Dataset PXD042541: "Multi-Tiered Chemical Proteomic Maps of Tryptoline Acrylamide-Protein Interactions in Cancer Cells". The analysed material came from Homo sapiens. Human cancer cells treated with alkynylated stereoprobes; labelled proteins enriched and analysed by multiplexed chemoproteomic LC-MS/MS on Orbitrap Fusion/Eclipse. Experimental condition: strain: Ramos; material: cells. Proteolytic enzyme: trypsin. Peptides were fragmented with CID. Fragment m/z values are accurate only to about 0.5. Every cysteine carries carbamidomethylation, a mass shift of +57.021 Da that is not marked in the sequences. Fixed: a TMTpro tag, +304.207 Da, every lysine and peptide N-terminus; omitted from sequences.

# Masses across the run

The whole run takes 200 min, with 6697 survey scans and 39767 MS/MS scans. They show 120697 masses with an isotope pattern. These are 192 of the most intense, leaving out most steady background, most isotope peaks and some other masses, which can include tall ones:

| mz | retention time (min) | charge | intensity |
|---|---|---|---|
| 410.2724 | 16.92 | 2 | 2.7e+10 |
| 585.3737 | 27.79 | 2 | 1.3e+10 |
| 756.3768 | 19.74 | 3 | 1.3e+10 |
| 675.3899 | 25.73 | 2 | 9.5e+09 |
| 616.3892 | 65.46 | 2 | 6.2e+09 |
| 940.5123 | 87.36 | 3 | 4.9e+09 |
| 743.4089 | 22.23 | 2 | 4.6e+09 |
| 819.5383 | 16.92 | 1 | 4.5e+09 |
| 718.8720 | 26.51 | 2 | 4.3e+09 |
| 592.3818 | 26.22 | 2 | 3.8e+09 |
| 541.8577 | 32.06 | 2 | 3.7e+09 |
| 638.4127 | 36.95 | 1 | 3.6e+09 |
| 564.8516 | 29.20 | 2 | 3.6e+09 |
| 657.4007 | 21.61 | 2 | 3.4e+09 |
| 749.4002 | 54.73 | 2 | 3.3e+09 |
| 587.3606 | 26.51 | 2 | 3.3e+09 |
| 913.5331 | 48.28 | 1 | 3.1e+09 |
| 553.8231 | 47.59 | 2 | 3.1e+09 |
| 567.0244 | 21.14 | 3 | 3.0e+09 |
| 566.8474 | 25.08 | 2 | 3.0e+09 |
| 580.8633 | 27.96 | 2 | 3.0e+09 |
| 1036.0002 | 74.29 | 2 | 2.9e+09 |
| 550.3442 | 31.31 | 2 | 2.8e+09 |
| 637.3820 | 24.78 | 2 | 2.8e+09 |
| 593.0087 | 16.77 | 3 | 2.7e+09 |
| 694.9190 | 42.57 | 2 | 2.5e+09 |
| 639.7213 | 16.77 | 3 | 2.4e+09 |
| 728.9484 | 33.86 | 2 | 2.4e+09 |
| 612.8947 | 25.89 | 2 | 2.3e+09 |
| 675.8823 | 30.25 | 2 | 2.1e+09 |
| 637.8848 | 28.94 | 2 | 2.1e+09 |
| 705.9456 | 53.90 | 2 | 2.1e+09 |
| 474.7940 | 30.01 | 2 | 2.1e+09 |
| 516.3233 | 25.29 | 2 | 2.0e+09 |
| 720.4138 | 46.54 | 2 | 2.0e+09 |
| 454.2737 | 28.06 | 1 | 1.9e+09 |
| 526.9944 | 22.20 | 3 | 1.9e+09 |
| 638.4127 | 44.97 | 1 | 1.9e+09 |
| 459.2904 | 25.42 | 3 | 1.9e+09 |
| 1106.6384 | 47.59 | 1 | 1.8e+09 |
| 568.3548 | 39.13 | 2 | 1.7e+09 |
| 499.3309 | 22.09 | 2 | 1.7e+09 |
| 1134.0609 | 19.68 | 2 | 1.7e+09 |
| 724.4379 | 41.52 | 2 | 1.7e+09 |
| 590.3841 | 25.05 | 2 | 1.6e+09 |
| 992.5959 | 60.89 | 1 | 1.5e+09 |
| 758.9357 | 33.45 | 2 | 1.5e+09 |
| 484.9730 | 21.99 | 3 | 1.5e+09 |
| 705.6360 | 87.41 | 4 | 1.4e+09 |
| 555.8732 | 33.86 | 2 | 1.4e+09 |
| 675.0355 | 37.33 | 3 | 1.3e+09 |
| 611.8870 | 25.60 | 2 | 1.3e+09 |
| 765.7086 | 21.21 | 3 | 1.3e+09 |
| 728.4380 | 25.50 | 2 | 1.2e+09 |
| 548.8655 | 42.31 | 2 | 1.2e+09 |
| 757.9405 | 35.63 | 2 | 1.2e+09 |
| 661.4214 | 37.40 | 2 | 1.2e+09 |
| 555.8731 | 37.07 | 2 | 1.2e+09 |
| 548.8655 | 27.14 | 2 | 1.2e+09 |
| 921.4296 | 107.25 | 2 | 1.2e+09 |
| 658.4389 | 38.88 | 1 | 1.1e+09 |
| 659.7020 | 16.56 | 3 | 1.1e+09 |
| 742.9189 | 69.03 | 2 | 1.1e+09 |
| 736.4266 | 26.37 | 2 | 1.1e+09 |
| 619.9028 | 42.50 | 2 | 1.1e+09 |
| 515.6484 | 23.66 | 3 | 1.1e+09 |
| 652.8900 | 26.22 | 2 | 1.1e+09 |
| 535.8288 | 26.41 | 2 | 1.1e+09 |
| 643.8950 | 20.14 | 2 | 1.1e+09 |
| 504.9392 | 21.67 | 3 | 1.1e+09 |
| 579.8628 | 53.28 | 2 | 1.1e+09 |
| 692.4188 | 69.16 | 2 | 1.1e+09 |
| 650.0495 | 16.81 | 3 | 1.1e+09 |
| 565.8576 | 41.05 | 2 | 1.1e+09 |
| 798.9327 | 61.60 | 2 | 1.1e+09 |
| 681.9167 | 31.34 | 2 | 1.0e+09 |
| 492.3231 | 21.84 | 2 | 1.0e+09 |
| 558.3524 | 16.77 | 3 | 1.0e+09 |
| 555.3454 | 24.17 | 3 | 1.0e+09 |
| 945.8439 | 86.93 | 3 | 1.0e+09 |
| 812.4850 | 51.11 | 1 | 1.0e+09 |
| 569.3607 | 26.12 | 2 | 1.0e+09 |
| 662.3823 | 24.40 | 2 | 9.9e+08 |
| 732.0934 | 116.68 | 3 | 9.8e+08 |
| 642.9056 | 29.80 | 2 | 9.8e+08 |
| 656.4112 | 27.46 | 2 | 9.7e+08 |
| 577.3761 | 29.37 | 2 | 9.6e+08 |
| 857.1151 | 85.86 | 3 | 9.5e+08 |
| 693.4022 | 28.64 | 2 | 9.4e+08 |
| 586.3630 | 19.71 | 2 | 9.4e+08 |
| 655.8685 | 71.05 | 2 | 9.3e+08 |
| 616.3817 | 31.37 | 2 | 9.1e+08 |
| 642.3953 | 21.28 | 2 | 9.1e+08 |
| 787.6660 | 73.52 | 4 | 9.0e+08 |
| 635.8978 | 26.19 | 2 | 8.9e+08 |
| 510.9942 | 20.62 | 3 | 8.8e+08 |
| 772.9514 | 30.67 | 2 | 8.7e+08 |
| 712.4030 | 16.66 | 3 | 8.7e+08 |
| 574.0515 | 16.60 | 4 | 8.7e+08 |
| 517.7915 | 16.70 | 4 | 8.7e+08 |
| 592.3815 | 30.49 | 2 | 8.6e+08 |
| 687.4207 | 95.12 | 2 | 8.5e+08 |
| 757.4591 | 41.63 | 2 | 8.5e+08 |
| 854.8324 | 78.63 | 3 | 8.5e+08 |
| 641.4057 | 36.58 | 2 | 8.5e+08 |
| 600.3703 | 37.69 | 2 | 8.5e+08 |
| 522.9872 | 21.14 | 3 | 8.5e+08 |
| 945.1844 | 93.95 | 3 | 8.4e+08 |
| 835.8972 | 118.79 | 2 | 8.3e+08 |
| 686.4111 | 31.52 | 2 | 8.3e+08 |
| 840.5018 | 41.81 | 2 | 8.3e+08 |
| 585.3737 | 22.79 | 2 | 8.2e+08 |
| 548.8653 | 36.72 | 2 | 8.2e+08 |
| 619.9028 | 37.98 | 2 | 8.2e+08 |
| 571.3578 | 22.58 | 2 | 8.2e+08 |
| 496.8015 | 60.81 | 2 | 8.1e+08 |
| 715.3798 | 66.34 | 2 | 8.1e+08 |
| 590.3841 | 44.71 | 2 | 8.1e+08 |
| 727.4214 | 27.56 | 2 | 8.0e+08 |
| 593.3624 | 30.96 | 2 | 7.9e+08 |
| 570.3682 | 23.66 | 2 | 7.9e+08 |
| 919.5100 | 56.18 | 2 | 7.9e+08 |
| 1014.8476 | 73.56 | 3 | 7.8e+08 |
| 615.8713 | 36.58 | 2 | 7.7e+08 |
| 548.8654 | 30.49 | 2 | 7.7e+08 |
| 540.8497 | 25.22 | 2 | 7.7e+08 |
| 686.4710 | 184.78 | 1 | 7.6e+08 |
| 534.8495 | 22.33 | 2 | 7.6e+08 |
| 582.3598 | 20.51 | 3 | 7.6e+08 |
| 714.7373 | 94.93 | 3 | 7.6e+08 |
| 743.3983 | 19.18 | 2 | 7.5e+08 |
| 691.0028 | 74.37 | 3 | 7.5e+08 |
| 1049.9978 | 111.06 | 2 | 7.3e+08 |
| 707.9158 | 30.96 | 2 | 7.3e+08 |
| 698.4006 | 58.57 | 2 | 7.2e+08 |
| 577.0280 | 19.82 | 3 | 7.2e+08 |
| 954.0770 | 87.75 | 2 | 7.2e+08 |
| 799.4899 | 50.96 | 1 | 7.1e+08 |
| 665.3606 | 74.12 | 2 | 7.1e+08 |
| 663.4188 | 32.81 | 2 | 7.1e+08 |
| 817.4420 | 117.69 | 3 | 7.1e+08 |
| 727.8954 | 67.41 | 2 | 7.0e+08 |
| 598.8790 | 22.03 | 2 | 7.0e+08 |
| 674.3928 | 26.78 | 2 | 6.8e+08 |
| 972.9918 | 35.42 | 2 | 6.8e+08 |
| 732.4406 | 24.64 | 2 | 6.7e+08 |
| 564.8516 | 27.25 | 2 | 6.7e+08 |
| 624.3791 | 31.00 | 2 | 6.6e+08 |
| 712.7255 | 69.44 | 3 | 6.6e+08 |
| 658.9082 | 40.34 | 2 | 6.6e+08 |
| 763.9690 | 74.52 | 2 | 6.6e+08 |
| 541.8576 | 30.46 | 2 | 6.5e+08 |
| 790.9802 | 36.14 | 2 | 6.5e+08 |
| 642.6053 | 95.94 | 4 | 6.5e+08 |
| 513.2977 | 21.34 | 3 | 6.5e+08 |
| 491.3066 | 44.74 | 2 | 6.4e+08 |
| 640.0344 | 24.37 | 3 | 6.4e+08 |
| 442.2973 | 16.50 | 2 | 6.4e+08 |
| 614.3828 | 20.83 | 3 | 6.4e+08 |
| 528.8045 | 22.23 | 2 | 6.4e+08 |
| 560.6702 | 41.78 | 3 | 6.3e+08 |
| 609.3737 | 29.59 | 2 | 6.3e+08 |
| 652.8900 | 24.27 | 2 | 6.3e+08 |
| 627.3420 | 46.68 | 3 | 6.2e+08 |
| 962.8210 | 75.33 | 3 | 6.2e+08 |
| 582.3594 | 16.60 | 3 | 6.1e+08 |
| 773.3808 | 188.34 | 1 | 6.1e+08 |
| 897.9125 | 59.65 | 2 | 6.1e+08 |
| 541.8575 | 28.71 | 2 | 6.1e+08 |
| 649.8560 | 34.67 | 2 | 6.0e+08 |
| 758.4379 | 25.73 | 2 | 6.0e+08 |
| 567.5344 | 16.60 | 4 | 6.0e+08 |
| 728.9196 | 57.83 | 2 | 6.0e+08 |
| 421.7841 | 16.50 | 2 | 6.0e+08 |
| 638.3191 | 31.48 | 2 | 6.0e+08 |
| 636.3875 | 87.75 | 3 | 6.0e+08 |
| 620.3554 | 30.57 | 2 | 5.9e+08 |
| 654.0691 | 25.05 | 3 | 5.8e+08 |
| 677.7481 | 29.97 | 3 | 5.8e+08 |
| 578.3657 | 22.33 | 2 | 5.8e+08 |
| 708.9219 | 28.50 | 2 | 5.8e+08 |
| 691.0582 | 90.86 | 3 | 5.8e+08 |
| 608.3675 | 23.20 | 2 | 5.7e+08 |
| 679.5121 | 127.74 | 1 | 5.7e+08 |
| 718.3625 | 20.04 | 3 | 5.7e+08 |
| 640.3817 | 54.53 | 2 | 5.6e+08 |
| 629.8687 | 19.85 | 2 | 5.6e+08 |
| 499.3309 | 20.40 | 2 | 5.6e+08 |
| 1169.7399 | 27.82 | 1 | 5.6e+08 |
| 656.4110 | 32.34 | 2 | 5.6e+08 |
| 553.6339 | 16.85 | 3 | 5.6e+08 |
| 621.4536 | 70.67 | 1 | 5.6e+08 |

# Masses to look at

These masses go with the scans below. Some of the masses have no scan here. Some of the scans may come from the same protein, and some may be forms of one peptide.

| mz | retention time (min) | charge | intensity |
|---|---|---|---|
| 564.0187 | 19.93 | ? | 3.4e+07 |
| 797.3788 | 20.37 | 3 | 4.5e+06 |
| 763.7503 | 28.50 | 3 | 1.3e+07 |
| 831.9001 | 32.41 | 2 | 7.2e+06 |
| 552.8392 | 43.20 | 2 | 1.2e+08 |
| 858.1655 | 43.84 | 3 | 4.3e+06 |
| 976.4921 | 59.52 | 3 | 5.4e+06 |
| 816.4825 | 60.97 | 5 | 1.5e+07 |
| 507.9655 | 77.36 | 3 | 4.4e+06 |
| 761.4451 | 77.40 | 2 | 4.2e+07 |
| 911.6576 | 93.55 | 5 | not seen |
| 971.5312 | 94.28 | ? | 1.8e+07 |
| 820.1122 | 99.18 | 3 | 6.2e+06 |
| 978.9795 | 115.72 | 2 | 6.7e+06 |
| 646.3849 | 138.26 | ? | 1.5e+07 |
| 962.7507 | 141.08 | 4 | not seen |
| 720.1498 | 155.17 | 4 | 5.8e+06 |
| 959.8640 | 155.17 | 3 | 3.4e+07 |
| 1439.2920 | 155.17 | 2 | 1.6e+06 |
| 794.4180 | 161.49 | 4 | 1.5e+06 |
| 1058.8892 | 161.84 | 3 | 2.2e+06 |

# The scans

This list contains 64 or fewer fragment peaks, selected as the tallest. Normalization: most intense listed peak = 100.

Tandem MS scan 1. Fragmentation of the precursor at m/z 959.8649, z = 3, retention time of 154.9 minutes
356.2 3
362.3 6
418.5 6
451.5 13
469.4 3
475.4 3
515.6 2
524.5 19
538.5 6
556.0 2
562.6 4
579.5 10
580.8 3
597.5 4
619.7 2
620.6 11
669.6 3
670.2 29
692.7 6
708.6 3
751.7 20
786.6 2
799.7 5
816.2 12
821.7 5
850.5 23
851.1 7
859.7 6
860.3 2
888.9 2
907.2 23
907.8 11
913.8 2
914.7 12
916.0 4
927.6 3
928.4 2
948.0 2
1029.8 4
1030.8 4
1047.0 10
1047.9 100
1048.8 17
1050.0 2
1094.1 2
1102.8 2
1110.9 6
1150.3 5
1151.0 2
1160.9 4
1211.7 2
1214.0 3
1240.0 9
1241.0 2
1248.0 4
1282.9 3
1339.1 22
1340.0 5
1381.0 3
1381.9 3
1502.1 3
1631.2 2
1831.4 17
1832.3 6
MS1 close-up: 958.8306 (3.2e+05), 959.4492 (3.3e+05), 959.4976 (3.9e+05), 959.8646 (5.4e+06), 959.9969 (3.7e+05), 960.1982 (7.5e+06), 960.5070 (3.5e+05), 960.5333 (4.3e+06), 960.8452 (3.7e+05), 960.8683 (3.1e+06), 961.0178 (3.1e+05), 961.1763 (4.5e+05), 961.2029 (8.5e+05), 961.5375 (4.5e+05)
Fragment assignments:
451.5 → y1
579.5 → y2
692.7 → y3
821.7 → y4
1047.9 → y6
524.5 → y6²⁺
1160.9 → y7
1248.0 → y8
418.5 → b1
475.4 → b2
799.7 → b6
914.7 → b7
1110.9 → b9
1240.0 → b10
620.6 → b10²⁺
1339.1 → b11
670.2 → b11²⁺
1502.1 → b12
751.7 → b12²⁺
1631.2 → b13
816.2 → b13²⁺
859.7 → b14²⁺
1831.4 → b15
1150.3 → b19²⁺
562.6 → y2-NH3
1029.8 → y6-H2O
850.5 → b14-H2O²⁺
907.2 → b15-H2O²⁺
1048.8 → y6 iso1
1241.0 → b10 iso1
1340.0 → b11 iso1
1832.3 → b15 iso1
Peptide call: LGPGGLDPVEVYESLPEELQK 99%
From: Hsp90 co-chaperone Cdc37 (CDC37, Q16543)

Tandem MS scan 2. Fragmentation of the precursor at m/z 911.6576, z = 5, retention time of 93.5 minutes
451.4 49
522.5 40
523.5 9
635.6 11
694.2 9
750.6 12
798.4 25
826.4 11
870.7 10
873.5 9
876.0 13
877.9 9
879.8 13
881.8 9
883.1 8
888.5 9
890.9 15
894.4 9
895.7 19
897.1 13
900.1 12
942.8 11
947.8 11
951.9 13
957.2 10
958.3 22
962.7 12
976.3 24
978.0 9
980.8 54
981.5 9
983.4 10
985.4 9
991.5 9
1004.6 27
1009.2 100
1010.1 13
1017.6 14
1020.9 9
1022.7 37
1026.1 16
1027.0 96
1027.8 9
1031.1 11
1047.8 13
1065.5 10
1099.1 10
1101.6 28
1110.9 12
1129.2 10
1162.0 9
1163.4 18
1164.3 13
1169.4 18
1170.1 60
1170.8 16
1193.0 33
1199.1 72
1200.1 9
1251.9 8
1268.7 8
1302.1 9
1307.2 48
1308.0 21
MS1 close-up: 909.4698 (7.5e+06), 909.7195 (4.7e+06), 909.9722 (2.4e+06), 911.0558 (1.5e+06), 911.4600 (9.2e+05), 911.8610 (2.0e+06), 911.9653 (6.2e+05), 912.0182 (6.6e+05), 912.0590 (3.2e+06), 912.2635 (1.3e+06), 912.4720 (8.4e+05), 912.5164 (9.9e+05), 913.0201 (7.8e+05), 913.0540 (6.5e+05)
Fragment assignments: nothing assigned
Peptide call: no reliable match

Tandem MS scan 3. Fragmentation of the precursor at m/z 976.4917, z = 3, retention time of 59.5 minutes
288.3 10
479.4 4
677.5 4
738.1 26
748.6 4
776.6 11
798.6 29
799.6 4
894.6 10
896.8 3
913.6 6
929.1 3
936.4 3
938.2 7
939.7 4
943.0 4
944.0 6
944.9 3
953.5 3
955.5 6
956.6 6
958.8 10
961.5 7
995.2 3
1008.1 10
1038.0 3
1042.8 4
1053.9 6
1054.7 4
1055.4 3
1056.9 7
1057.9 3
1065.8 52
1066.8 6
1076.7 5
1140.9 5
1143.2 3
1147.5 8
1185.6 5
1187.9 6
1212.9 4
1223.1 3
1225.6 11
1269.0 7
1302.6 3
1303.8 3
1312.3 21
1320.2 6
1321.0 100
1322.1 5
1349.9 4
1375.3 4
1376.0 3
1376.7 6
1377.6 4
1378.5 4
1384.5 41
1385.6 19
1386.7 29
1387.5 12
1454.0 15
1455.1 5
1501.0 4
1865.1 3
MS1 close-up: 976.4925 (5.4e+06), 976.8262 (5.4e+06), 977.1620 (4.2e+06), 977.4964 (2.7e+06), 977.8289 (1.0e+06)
Fragment assignments:
288.3 → y2
798.6 → y6
913.6 → y7
1042.8 → y8
738.1 → y9²⁺
894.6 → y12²⁺
938.2 → y13²⁺
995.2 → y14²⁺
1076.7 → y15²⁺
1225.6 → y18²⁺
1269.0 → y19²⁺
479.4 → b2
677.5 → b4
776.6 → b5
939.7 → b6
1053.9 → b7
1140.9 → b8
1454.0 → b11
944.0 → b12²⁺
1008.1 → b13²⁺
1065.8 → b14²⁺
1147.5 → b15²⁺
1212.9 → b16²⁺
1321.0 → b18²⁺
929.1 → y13-H2O²⁺
1056.9 → b14-H2O²⁺
748.6 → a5
799.6 → y6 iso1
1054.7 → b7 iso1
1455.1 → b11 iso1
Peptide call: SSPTVYNSPTDKEDYMTDLR 99%
From: Transmembrane protein 209 (TMEM209, Q96SK2)

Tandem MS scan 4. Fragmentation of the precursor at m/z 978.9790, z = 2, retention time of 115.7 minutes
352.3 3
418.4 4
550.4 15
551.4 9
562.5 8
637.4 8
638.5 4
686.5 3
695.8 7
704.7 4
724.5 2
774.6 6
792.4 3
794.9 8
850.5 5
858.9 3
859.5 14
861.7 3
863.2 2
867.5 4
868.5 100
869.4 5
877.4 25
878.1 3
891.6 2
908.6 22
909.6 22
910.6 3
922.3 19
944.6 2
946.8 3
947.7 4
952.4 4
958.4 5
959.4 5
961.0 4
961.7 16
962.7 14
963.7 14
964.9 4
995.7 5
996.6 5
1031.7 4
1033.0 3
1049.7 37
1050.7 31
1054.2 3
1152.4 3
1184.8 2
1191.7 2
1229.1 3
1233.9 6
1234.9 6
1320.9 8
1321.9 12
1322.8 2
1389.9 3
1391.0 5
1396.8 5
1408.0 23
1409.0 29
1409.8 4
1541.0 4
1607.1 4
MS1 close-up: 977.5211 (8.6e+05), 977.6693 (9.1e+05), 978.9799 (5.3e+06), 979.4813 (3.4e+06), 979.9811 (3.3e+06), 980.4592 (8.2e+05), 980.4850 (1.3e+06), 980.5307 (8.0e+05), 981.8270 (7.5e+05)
Fragment assignments:
352.3 → y2
550.4 → y4
637.4 → y5
724.5 → y6
908.6 → y8
995.7 → y9
418.4 → b1
562.5 → b3
774.6 → b5
861.7 → b6
962.7 → b7
1049.7 → b8
1233.9 → b10
1320.9 → b11
1408.0 → b12
944.6 → b7-H2O
1031.7 → b8-H2O
1389.9 → b12-H2O
638.5 → y5 iso1
1050.7 → b8 iso1
Peptide call: LGSPDSTSPSSSPTFW 99%
From: Transmembrane protein 209 (TMEM209, Q96SK2)

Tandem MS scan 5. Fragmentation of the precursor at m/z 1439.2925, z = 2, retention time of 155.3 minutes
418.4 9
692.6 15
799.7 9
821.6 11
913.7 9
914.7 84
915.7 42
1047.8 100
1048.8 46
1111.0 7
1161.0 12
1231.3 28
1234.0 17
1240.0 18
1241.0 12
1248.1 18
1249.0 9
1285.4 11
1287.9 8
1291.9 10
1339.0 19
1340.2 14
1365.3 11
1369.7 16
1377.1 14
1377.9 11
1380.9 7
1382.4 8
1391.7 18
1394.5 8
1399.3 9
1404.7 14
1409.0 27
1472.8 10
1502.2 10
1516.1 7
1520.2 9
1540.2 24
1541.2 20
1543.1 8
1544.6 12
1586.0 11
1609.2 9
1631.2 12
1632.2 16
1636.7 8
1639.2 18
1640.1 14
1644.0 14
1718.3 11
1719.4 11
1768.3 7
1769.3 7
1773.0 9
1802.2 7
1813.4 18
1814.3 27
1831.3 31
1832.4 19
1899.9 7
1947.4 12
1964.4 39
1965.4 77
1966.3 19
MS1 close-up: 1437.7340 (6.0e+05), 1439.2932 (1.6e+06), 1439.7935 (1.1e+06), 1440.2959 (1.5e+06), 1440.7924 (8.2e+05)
Same neutral mass as scan 1, at another charge and at about the same time. Shared peaks include that scan's b12, b13, b15, y3, y4, y6, y7 and y8.
Fragment assignments:
692.6 → y3
821.6 → y4
1047.8 → y6
1161.0 → y7
1248.1 → y8
1377.1 → y9
1540.2 → y10
1639.2 → y11
1768.3 → y12
1964.4 → y14
418.4 → b1
799.7 → b6
914.7 → b7
1111.0 → b9
1240.0 → b10
1339.0 → b11
1502.2 → b12
1631.2 → b13
1718.3 → b14
1831.3 → b15
915.7 → b7 iso1
1048.8 → y6 iso1
1241.0 → b10 iso1
1249.0 → y8 iso1
1377.9 → y9 iso1
1541.2 → y10 iso1
1640.1 → y11 iso1
1719.4 → b14 iso1
1769.3 → y12 iso1
1832.4 → b15 iso1
Peptide call: LGPGGLDPVEVYESLPEELQK 99%
From: Hsp90 co-chaperone Cdc37 (CDC37, Q16543)

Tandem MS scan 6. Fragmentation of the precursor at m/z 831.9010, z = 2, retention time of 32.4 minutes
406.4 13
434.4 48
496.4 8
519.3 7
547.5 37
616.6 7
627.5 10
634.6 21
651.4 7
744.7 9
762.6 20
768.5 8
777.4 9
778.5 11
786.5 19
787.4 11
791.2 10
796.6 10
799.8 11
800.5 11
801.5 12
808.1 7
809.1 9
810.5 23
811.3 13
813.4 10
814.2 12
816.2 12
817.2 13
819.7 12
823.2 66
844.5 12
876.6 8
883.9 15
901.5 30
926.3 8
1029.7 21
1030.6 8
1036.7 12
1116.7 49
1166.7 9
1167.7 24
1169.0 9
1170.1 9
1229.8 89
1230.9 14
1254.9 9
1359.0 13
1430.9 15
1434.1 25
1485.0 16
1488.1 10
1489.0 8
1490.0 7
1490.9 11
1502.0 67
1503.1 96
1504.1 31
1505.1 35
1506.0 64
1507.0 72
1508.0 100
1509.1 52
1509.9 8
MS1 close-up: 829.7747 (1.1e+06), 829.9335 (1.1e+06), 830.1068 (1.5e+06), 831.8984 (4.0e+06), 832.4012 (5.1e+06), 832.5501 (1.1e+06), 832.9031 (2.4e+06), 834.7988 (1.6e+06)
Fragment assignments:
496.4 → y4
627.5 → y5
844.5 → y7
901.5 → y8
1029.7 → y9
1116.7 → y10
1229.8 → y11
434.4 → b1
547.5 → b2
634.6 → b3
762.6 → b4
819.7 → b5
876.6 → b6
1036.7 → b7
1167.7 → b8
616.6 → b3-H2O
744.7 → b4-H2O
801.5 → b5-H2O
406.4 → a1
823.2 → prec-H2O²⁺
1030.6 → y9 iso1
1230.9 → y11 iso1
Peptide call: ELSQGGCMSSFR 99%
From: Transmembrane protein 209 (TMEM209, Q96SK2)

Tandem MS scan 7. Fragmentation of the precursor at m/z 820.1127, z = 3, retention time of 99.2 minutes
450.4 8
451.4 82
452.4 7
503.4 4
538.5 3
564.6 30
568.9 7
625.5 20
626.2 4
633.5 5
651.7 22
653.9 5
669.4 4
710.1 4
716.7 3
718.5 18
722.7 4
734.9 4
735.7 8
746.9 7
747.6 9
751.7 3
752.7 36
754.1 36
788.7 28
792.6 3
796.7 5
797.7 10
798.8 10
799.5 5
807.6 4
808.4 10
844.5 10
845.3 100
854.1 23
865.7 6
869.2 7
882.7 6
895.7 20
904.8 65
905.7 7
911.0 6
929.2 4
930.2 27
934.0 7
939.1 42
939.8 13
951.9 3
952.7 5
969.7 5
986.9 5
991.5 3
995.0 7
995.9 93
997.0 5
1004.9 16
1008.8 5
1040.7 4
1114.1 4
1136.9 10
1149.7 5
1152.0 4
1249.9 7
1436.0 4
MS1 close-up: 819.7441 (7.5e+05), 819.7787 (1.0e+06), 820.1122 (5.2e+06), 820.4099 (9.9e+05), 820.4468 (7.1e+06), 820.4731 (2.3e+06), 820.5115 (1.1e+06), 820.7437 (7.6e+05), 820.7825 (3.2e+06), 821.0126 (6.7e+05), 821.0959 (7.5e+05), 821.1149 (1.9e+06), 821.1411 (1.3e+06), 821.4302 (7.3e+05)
Fragment assignments:
451.4 → y1
564.6 → y2
651.7 → y3
752.7 → y4
865.7 → y5
952.7 → y6
669.4 → b3
1008.8 → b6
1136.9 → b7
1249.9 → b8
625.5 → b8²⁺
1436.0 → b10
718.5 → b10²⁺
754.1 → b11²⁺
797.7 → b12²⁺
854.1 → b13²⁺
904.8 → b14²⁺
633.5 → y3-H2O
735.7 → y4-NH3
788.7 → b12-H2O²⁺
845.3 → b13-H2O²⁺
939.1 → b15-H2O²⁺
995.9 → b16-H2O²⁺
Peptide call: M[Oxidation]GCPELQIGEASITSLK 99%
From: Transmembrane protein 209 (TMEM209, Q96SK2)

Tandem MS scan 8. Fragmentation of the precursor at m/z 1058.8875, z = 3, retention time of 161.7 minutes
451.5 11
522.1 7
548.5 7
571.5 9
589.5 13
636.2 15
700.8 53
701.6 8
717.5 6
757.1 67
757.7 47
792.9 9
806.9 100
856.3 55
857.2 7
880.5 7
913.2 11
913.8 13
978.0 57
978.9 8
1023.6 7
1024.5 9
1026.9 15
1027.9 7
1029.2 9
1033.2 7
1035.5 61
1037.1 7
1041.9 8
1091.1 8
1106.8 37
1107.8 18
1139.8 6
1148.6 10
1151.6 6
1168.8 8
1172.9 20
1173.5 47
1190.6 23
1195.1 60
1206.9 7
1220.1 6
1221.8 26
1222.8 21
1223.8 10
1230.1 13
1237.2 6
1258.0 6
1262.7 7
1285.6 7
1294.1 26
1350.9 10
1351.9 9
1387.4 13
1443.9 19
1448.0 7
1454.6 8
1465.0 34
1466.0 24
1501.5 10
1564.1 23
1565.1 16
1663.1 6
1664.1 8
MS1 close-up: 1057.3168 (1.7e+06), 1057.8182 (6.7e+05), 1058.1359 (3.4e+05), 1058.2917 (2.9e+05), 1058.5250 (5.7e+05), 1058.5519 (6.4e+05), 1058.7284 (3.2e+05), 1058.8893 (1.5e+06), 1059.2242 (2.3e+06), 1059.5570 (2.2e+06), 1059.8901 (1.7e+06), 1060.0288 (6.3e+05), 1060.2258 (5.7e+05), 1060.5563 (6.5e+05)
Fragment assignments:
589.5 → y4
717.5 → y5
880.5 → y6
1106.8 → y8
1221.8 → y9
1350.9 → y10
1465.0 → y11
1564.1 → y12
1663.1 → y13
522.1 → b7²⁺
636.2 → b9²⁺
700.8 → b10²⁺
757.1 → b11²⁺
806.9 → b12²⁺
856.3 → b13²⁺
913.2 → b14²⁺
978.0 → b15²⁺
1035.5 → b16²⁺
1148.6 → b18²⁺
1230.1 → b19²⁺
1294.1 → b20²⁺
571.5 → y4-H2O or b8²⁺
1107.8 → y8 iso1
1222.8 → y9 iso1
1351.9 → y10 iso1
1466.0 → y11 iso1
1565.1 → y12 iso1
Peptide call: AVIIHGFVEELVVNEDPEYQWIDR 99%
From: C2 domain-containing protein 5 (C2CD5, Q86YS7)

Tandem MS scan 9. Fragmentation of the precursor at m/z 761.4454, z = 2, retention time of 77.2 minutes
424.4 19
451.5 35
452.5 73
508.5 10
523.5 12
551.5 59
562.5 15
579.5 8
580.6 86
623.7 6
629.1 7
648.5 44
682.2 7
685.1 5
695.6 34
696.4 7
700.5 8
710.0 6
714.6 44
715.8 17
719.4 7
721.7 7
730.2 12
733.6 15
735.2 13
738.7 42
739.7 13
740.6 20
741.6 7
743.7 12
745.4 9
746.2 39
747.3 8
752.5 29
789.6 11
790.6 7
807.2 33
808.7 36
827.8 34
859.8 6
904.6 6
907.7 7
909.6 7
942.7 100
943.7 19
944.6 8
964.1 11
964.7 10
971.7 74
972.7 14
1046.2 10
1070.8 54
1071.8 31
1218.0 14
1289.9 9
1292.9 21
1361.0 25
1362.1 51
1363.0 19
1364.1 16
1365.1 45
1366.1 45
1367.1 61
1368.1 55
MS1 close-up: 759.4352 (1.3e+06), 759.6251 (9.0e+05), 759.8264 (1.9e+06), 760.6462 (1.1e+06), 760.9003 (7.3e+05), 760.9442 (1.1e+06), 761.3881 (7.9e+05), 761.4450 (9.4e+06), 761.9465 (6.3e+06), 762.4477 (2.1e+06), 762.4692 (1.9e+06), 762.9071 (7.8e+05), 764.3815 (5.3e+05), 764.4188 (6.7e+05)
Fragment assignments:
451.5 → y1
580.6 → y2
695.6 → y3
808.7 → y4
971.7 → y5
1070.8 → y6
452.5 → b1
551.5 → b2
714.6 → b3
827.8 → b4
942.7 → b5
562.5 → y2-H2O
424.4 → a1
523.5 → a2
752.5 → prec-H2O²⁺
696.4 → y3 iso1
715.8 → b3 iso1
943.7 → b5 iso1
972.7 → y5 iso1
Peptide call: FVYLDEK 99%
From: T-cell leukemia/lymphoma protein 1A (TCL1A, P56279)

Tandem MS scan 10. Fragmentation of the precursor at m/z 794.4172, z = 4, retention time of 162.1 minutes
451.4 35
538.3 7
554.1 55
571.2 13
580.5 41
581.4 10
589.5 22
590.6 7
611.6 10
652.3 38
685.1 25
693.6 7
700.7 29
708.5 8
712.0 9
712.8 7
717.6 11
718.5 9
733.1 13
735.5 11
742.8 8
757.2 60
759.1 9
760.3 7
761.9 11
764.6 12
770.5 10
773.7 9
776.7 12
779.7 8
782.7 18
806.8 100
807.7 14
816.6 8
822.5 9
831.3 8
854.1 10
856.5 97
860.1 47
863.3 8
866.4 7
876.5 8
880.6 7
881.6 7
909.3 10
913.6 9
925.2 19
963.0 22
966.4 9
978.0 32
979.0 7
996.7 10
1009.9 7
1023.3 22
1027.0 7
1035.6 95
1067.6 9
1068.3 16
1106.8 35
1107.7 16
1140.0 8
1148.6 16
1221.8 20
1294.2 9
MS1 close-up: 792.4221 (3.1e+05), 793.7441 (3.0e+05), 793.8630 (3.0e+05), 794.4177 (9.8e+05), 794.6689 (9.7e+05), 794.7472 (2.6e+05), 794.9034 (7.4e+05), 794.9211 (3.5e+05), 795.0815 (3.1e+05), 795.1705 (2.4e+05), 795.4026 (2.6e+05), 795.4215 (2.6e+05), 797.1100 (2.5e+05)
Same neutral mass as scan 8, at another charge and at about the same time. Recurring here: scan 8's b12²⁺, b15²⁺, b18²⁺, y4, y5, y6, y8 and y9.
Fragment assignments:
589.5 → y4
717.6 → y5
880.6 → y6
1106.8 → y8
554.1 → y8²⁺
1221.8 → y9
611.6 → y9²⁺
733.1 → y11²⁺
782.7 → y12²⁺
700.7 → b10²⁺
757.2 → b11²⁺
806.8 → b12²⁺
978.0 → b15²⁺
1148.6 → b18²⁺
590.6 → y4 iso1
1107.7 → y8 iso1
Peptide call: AVIIHGFVEELVVNEDPEYQWIDR 99%
From: C2 domain-containing protein 5 (C2CD5, Q86YS7)

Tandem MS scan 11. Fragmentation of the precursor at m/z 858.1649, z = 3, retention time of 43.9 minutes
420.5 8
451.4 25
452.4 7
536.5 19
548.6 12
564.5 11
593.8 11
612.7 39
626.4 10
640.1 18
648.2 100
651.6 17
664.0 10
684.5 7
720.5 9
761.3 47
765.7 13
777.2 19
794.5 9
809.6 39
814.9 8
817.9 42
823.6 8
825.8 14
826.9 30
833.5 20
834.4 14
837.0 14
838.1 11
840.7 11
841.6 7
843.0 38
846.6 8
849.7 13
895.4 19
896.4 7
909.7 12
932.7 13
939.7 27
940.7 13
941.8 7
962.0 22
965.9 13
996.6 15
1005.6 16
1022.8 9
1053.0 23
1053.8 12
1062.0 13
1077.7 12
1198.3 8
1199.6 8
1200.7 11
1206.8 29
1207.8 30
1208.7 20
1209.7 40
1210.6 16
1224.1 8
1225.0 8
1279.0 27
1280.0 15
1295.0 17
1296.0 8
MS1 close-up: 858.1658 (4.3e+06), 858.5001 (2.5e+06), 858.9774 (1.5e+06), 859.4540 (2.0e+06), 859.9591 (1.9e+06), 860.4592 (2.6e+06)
Fragment assignments:
451.4 → y1
564.5 → y2
651.6 → y3
765.7 → y4
939.7 → y6
1279.0 → y9
640.1 → y9²⁺
420.5 → b1
909.7 → b3
548.6 → b5²⁺
1224.1 → b6
612.7 → b6²⁺
1295.0 → b7
648.2 → b7²⁺
761.3 → b9²⁺
817.9 → b10²⁺
962.0 → b13²⁺
1062.0 → b15²⁺
452.4 → y1 iso1
940.7 → y6 iso1
1280.0 → y9 iso1
1296.0 → b7 iso1
Peptide call: DKGSVQAPEISSNSIK 99%
From: Histone-lysine N-methyltransferase SETD2 (SETD2, Q9BYW2)

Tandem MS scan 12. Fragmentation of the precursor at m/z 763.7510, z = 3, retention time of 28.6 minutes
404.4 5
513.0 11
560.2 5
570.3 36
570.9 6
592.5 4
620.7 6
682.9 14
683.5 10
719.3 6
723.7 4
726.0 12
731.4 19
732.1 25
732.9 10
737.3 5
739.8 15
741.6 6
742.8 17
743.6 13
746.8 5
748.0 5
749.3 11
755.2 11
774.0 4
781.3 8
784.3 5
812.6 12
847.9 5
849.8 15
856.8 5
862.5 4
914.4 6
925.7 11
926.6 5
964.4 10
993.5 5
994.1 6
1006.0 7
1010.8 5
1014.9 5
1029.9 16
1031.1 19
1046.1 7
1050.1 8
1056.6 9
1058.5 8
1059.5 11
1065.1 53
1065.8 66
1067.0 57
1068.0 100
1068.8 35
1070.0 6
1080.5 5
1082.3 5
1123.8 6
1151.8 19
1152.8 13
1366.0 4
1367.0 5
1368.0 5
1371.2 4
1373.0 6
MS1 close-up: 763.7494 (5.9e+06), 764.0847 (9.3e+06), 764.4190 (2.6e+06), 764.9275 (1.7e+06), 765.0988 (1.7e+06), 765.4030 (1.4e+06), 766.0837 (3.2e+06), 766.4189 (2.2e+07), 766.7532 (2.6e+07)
Fragment assignments:
812.6 → y7
925.7 → y8
1151.8 → y10
849.8 → y12²⁺
914.4 → y13²⁺
592.5 → b3
513.0 → b4²⁺
570.3 → b5²⁺
682.9 → b7²⁺
739.8 → b8²⁺
856.8 → b10²⁺
1014.9 → b13²⁺
1058.5 → b14²⁺
926.6 → y8 iso1
1152.8 → y10 iso1
Peptide call: GTEKNPEISFTQSSR 99%
From: Histone-lysine N-methyltransferase SETD2 (SETD2, Q9BYW2)

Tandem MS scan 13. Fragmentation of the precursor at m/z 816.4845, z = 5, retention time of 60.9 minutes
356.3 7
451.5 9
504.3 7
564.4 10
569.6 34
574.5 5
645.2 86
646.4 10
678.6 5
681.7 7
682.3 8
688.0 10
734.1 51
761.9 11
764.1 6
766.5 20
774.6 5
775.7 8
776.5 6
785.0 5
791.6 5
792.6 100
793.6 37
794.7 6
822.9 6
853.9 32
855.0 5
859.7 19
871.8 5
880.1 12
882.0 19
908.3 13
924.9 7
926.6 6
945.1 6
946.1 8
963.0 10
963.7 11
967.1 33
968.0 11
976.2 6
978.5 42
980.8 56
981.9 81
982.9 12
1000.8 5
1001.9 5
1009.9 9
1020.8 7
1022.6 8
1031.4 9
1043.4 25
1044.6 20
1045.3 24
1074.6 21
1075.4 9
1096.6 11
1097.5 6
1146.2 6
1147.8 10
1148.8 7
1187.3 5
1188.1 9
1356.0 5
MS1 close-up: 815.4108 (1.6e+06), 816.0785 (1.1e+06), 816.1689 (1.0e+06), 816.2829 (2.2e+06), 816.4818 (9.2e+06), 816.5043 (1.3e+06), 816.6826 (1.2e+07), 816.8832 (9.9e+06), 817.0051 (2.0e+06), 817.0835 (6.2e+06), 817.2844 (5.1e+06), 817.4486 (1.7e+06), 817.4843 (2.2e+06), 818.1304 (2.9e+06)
Fragment assignments:
451.5 → y1
645.2 → y3
853.9 → y7²⁺
967.1 → y9²⁺
1031.4 → y10²⁺
764.1 → y12³⁺
908.3 → y13³⁺
1096.6 → y18³⁺
564.4 → b3
792.6 → b5
1147.8 → b8
945.1 → b12²⁺
1009.9 → b13²⁺
1074.6 → b14²⁺
1187.3 → b16²⁺
774.6 → b5-H2O
793.6 → b5 iso1
1148.8 → b8 iso1
Peptide call: GSDLDPEEPIKVEEPEPVKKPPK 99%
From: SKA complex subunit 1 (SKA1, Q96BD8)

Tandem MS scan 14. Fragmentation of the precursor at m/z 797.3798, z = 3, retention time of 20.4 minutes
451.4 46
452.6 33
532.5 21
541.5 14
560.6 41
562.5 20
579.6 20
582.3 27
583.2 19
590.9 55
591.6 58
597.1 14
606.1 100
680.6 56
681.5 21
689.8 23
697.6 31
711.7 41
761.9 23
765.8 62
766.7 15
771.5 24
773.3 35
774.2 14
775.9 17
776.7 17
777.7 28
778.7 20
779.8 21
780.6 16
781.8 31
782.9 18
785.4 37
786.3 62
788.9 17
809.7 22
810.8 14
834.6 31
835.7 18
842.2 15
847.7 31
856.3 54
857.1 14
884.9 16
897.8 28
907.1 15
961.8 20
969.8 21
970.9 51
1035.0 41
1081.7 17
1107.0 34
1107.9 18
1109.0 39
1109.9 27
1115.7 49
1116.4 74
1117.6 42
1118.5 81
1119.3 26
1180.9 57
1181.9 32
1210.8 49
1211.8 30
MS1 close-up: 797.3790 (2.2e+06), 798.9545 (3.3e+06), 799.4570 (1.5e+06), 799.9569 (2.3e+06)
Fragment assignments:
451.4 → y1
579.6 → y2
680.6 → y3
809.7 → y4
969.8 → y5
1180.9 → y7
590.9 → y7²⁺
847.7 → y11²⁺
697.6 → b3
834.6 → b4
1081.7 → b6
541.5 → b6²⁺
1210.8 → b7
606.1 → b7²⁺
711.7 → b9²⁺
856.3 → b11²⁺
970.9 → b13²⁺
562.5 → y2-NH3
597.1 → b7-H2O²⁺
897.8 → b12-H2O²⁺
681.5 → y3 iso1
810.8 → y4 iso1
835.7 → b4 iso1
1181.9 → y7 iso1
1211.8 → b7 iso1
Peptide call: FMNHSCEPNCETQK 99%
From: Histone-lysine N-methyltransferase SETD2 (SETD2, Q9BYW2)

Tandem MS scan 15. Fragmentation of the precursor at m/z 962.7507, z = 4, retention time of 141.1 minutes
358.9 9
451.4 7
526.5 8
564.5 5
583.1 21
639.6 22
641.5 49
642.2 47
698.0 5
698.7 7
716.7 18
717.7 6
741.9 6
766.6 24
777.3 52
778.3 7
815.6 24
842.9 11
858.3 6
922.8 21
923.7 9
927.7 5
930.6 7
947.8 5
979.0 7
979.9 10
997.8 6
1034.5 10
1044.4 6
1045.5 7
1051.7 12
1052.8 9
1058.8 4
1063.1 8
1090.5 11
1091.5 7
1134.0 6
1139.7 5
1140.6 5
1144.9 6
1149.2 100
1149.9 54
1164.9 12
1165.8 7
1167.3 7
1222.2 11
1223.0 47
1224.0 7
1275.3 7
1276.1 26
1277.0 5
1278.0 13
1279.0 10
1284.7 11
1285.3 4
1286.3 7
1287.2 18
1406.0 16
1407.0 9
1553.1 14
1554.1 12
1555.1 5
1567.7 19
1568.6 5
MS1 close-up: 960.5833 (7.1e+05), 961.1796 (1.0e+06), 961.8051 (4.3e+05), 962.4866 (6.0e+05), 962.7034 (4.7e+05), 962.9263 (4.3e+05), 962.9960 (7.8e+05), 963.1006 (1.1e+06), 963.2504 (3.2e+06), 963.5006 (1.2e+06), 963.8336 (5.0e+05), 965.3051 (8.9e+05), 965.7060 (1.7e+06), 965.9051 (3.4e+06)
Fragment assignments:
451.4 → y1
716.7 → y4
358.9 → y4²⁺
641.5 → y9²⁺
741.9 → y11²⁺
842.9 → y13²⁺
766.6 → y18³⁺
1222.2 → y19²⁺
564.5 → b3
1051.7 → b7
526.5 → b7²⁺
1164.9 → b8
583.1 → b8²⁺
639.6 → b9²⁺
1406.0 → b10
1553.1 → b11
777.3 → b11²⁺
922.8 → y14²⁺ or b6
717.7 → y4 iso1
1052.8 → b7 iso1
1165.8 → b8 iso1
1407.0 → b10 iso1
1554.1 → b11 iso1
Peptide call: ASTDNEELLQFPLELCSDSLPSHPFPPAK 99%
From: C2 domain-containing protein 5 (C2CD5, Q86YS7)

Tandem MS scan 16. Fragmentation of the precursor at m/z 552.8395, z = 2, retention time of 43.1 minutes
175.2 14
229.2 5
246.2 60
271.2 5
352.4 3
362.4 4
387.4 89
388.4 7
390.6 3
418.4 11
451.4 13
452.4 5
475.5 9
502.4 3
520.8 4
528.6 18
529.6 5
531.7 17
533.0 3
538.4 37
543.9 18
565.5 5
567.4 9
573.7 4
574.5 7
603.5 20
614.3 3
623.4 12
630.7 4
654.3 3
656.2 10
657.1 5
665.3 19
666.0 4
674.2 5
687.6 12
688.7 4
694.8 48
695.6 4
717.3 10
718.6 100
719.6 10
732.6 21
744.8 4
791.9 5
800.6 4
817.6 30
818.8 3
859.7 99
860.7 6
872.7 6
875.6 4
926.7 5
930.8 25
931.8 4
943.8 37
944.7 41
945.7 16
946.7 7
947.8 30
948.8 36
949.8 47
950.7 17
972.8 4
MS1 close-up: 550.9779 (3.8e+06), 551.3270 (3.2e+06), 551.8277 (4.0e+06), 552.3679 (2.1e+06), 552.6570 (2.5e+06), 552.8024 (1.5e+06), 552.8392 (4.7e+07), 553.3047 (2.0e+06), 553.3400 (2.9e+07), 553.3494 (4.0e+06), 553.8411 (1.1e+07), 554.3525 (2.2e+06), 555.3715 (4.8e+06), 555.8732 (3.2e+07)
Fragment assignments:
175.2 → y1
246.2 → y2
531.7 → y5
630.7 → y6
475.5 → b2
574.5 → b3
744.8 → b5
859.7 → b6
930.8 → b7
229.2 → y2-NH3
390.6 → a1
418.4 → y4 or b1
687.6 → y7 or b4
543.9 → prec-H2O²⁺
860.7 → b6 iso1
931.8 → b7 iso1
Peptide call: LGVLGDAR 85%
From: Isoform 2 of Arf-GAP with GTPase, ANK repeat and PH domain-containing protein 2 (AGAP2, Q99490-2) (or a close relative)

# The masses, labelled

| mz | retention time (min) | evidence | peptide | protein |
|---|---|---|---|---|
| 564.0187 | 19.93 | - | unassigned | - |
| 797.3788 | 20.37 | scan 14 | FMNHSCEPNCETQK | SETD2 |
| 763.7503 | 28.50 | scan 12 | GTEKNPEISFTQSSR | SETD2 |
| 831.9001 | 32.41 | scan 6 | ELSQGGCMSSFR | TMEM209 |
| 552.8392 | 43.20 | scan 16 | LGVLGDAR | AGAP2 (or a close relative) |
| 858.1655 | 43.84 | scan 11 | DKGSVQAPEISSNSIK | SETD2 |
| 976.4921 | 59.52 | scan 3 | SSPTVYNSPTDKEDYMTDLR | TMEM209 |
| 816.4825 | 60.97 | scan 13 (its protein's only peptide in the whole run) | GSDLDPEEPIKVEEPEPVKKPPK | SKA1 (rests on one peptide) |
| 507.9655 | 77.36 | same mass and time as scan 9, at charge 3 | FVYLDEK | TCL1A |
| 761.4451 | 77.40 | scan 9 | FVYLDEK | TCL1A |
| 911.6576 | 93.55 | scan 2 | unassigned | - |
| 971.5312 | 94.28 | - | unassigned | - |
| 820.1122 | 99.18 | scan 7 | M[Oxidation]GCPELQIGEASITSLK | TMEM209 |
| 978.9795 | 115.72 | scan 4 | LGSPDSTSPSSSPTFW | TMEM209 |
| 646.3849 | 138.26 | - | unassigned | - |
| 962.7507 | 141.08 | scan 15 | ASTDNEELLQFPLELCSDSLPSHPFPPAK | C2CD5 |
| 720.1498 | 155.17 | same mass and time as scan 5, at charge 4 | LGPGGLDPVEVYESLPEELQK | CDC37 |
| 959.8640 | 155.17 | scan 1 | LGPGGLDPVEVYESLPEELQK | CDC37 |
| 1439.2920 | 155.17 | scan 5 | LGPGGLDPVEVYESLPEELQK | CDC37 |
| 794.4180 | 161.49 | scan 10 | AVIIHGFVEELVVNEDPEYQWIDR | C2CD5 |
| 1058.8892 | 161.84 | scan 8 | AVIIHGFVEELVVNEDPEYQWIDR | C2CD5 |

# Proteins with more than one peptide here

- Scans 3, 4, 6 and 7: 4 peptides of Transmembrane protein 209 (TMEM209, Q96SK2). These scans cover residues 221-240, 258-273, 365-381 and 416-427 of its 561 residues.
- Scans 8, 10 and 15: 2 peptides of C2 domain-containing protein 5 (C2CD5, Q86YS7). These scans cover residues 158-181 and 816-844 of its 1000 residues.
- Scans 11, 12 and 14: 3 peptides of Histone-lysine N-methyltransferase SETD2 (SETD2, Q9BYW2). These scans cover residues 1136-1150, 1363-1378 and 1626-1639 of its 2564 residues.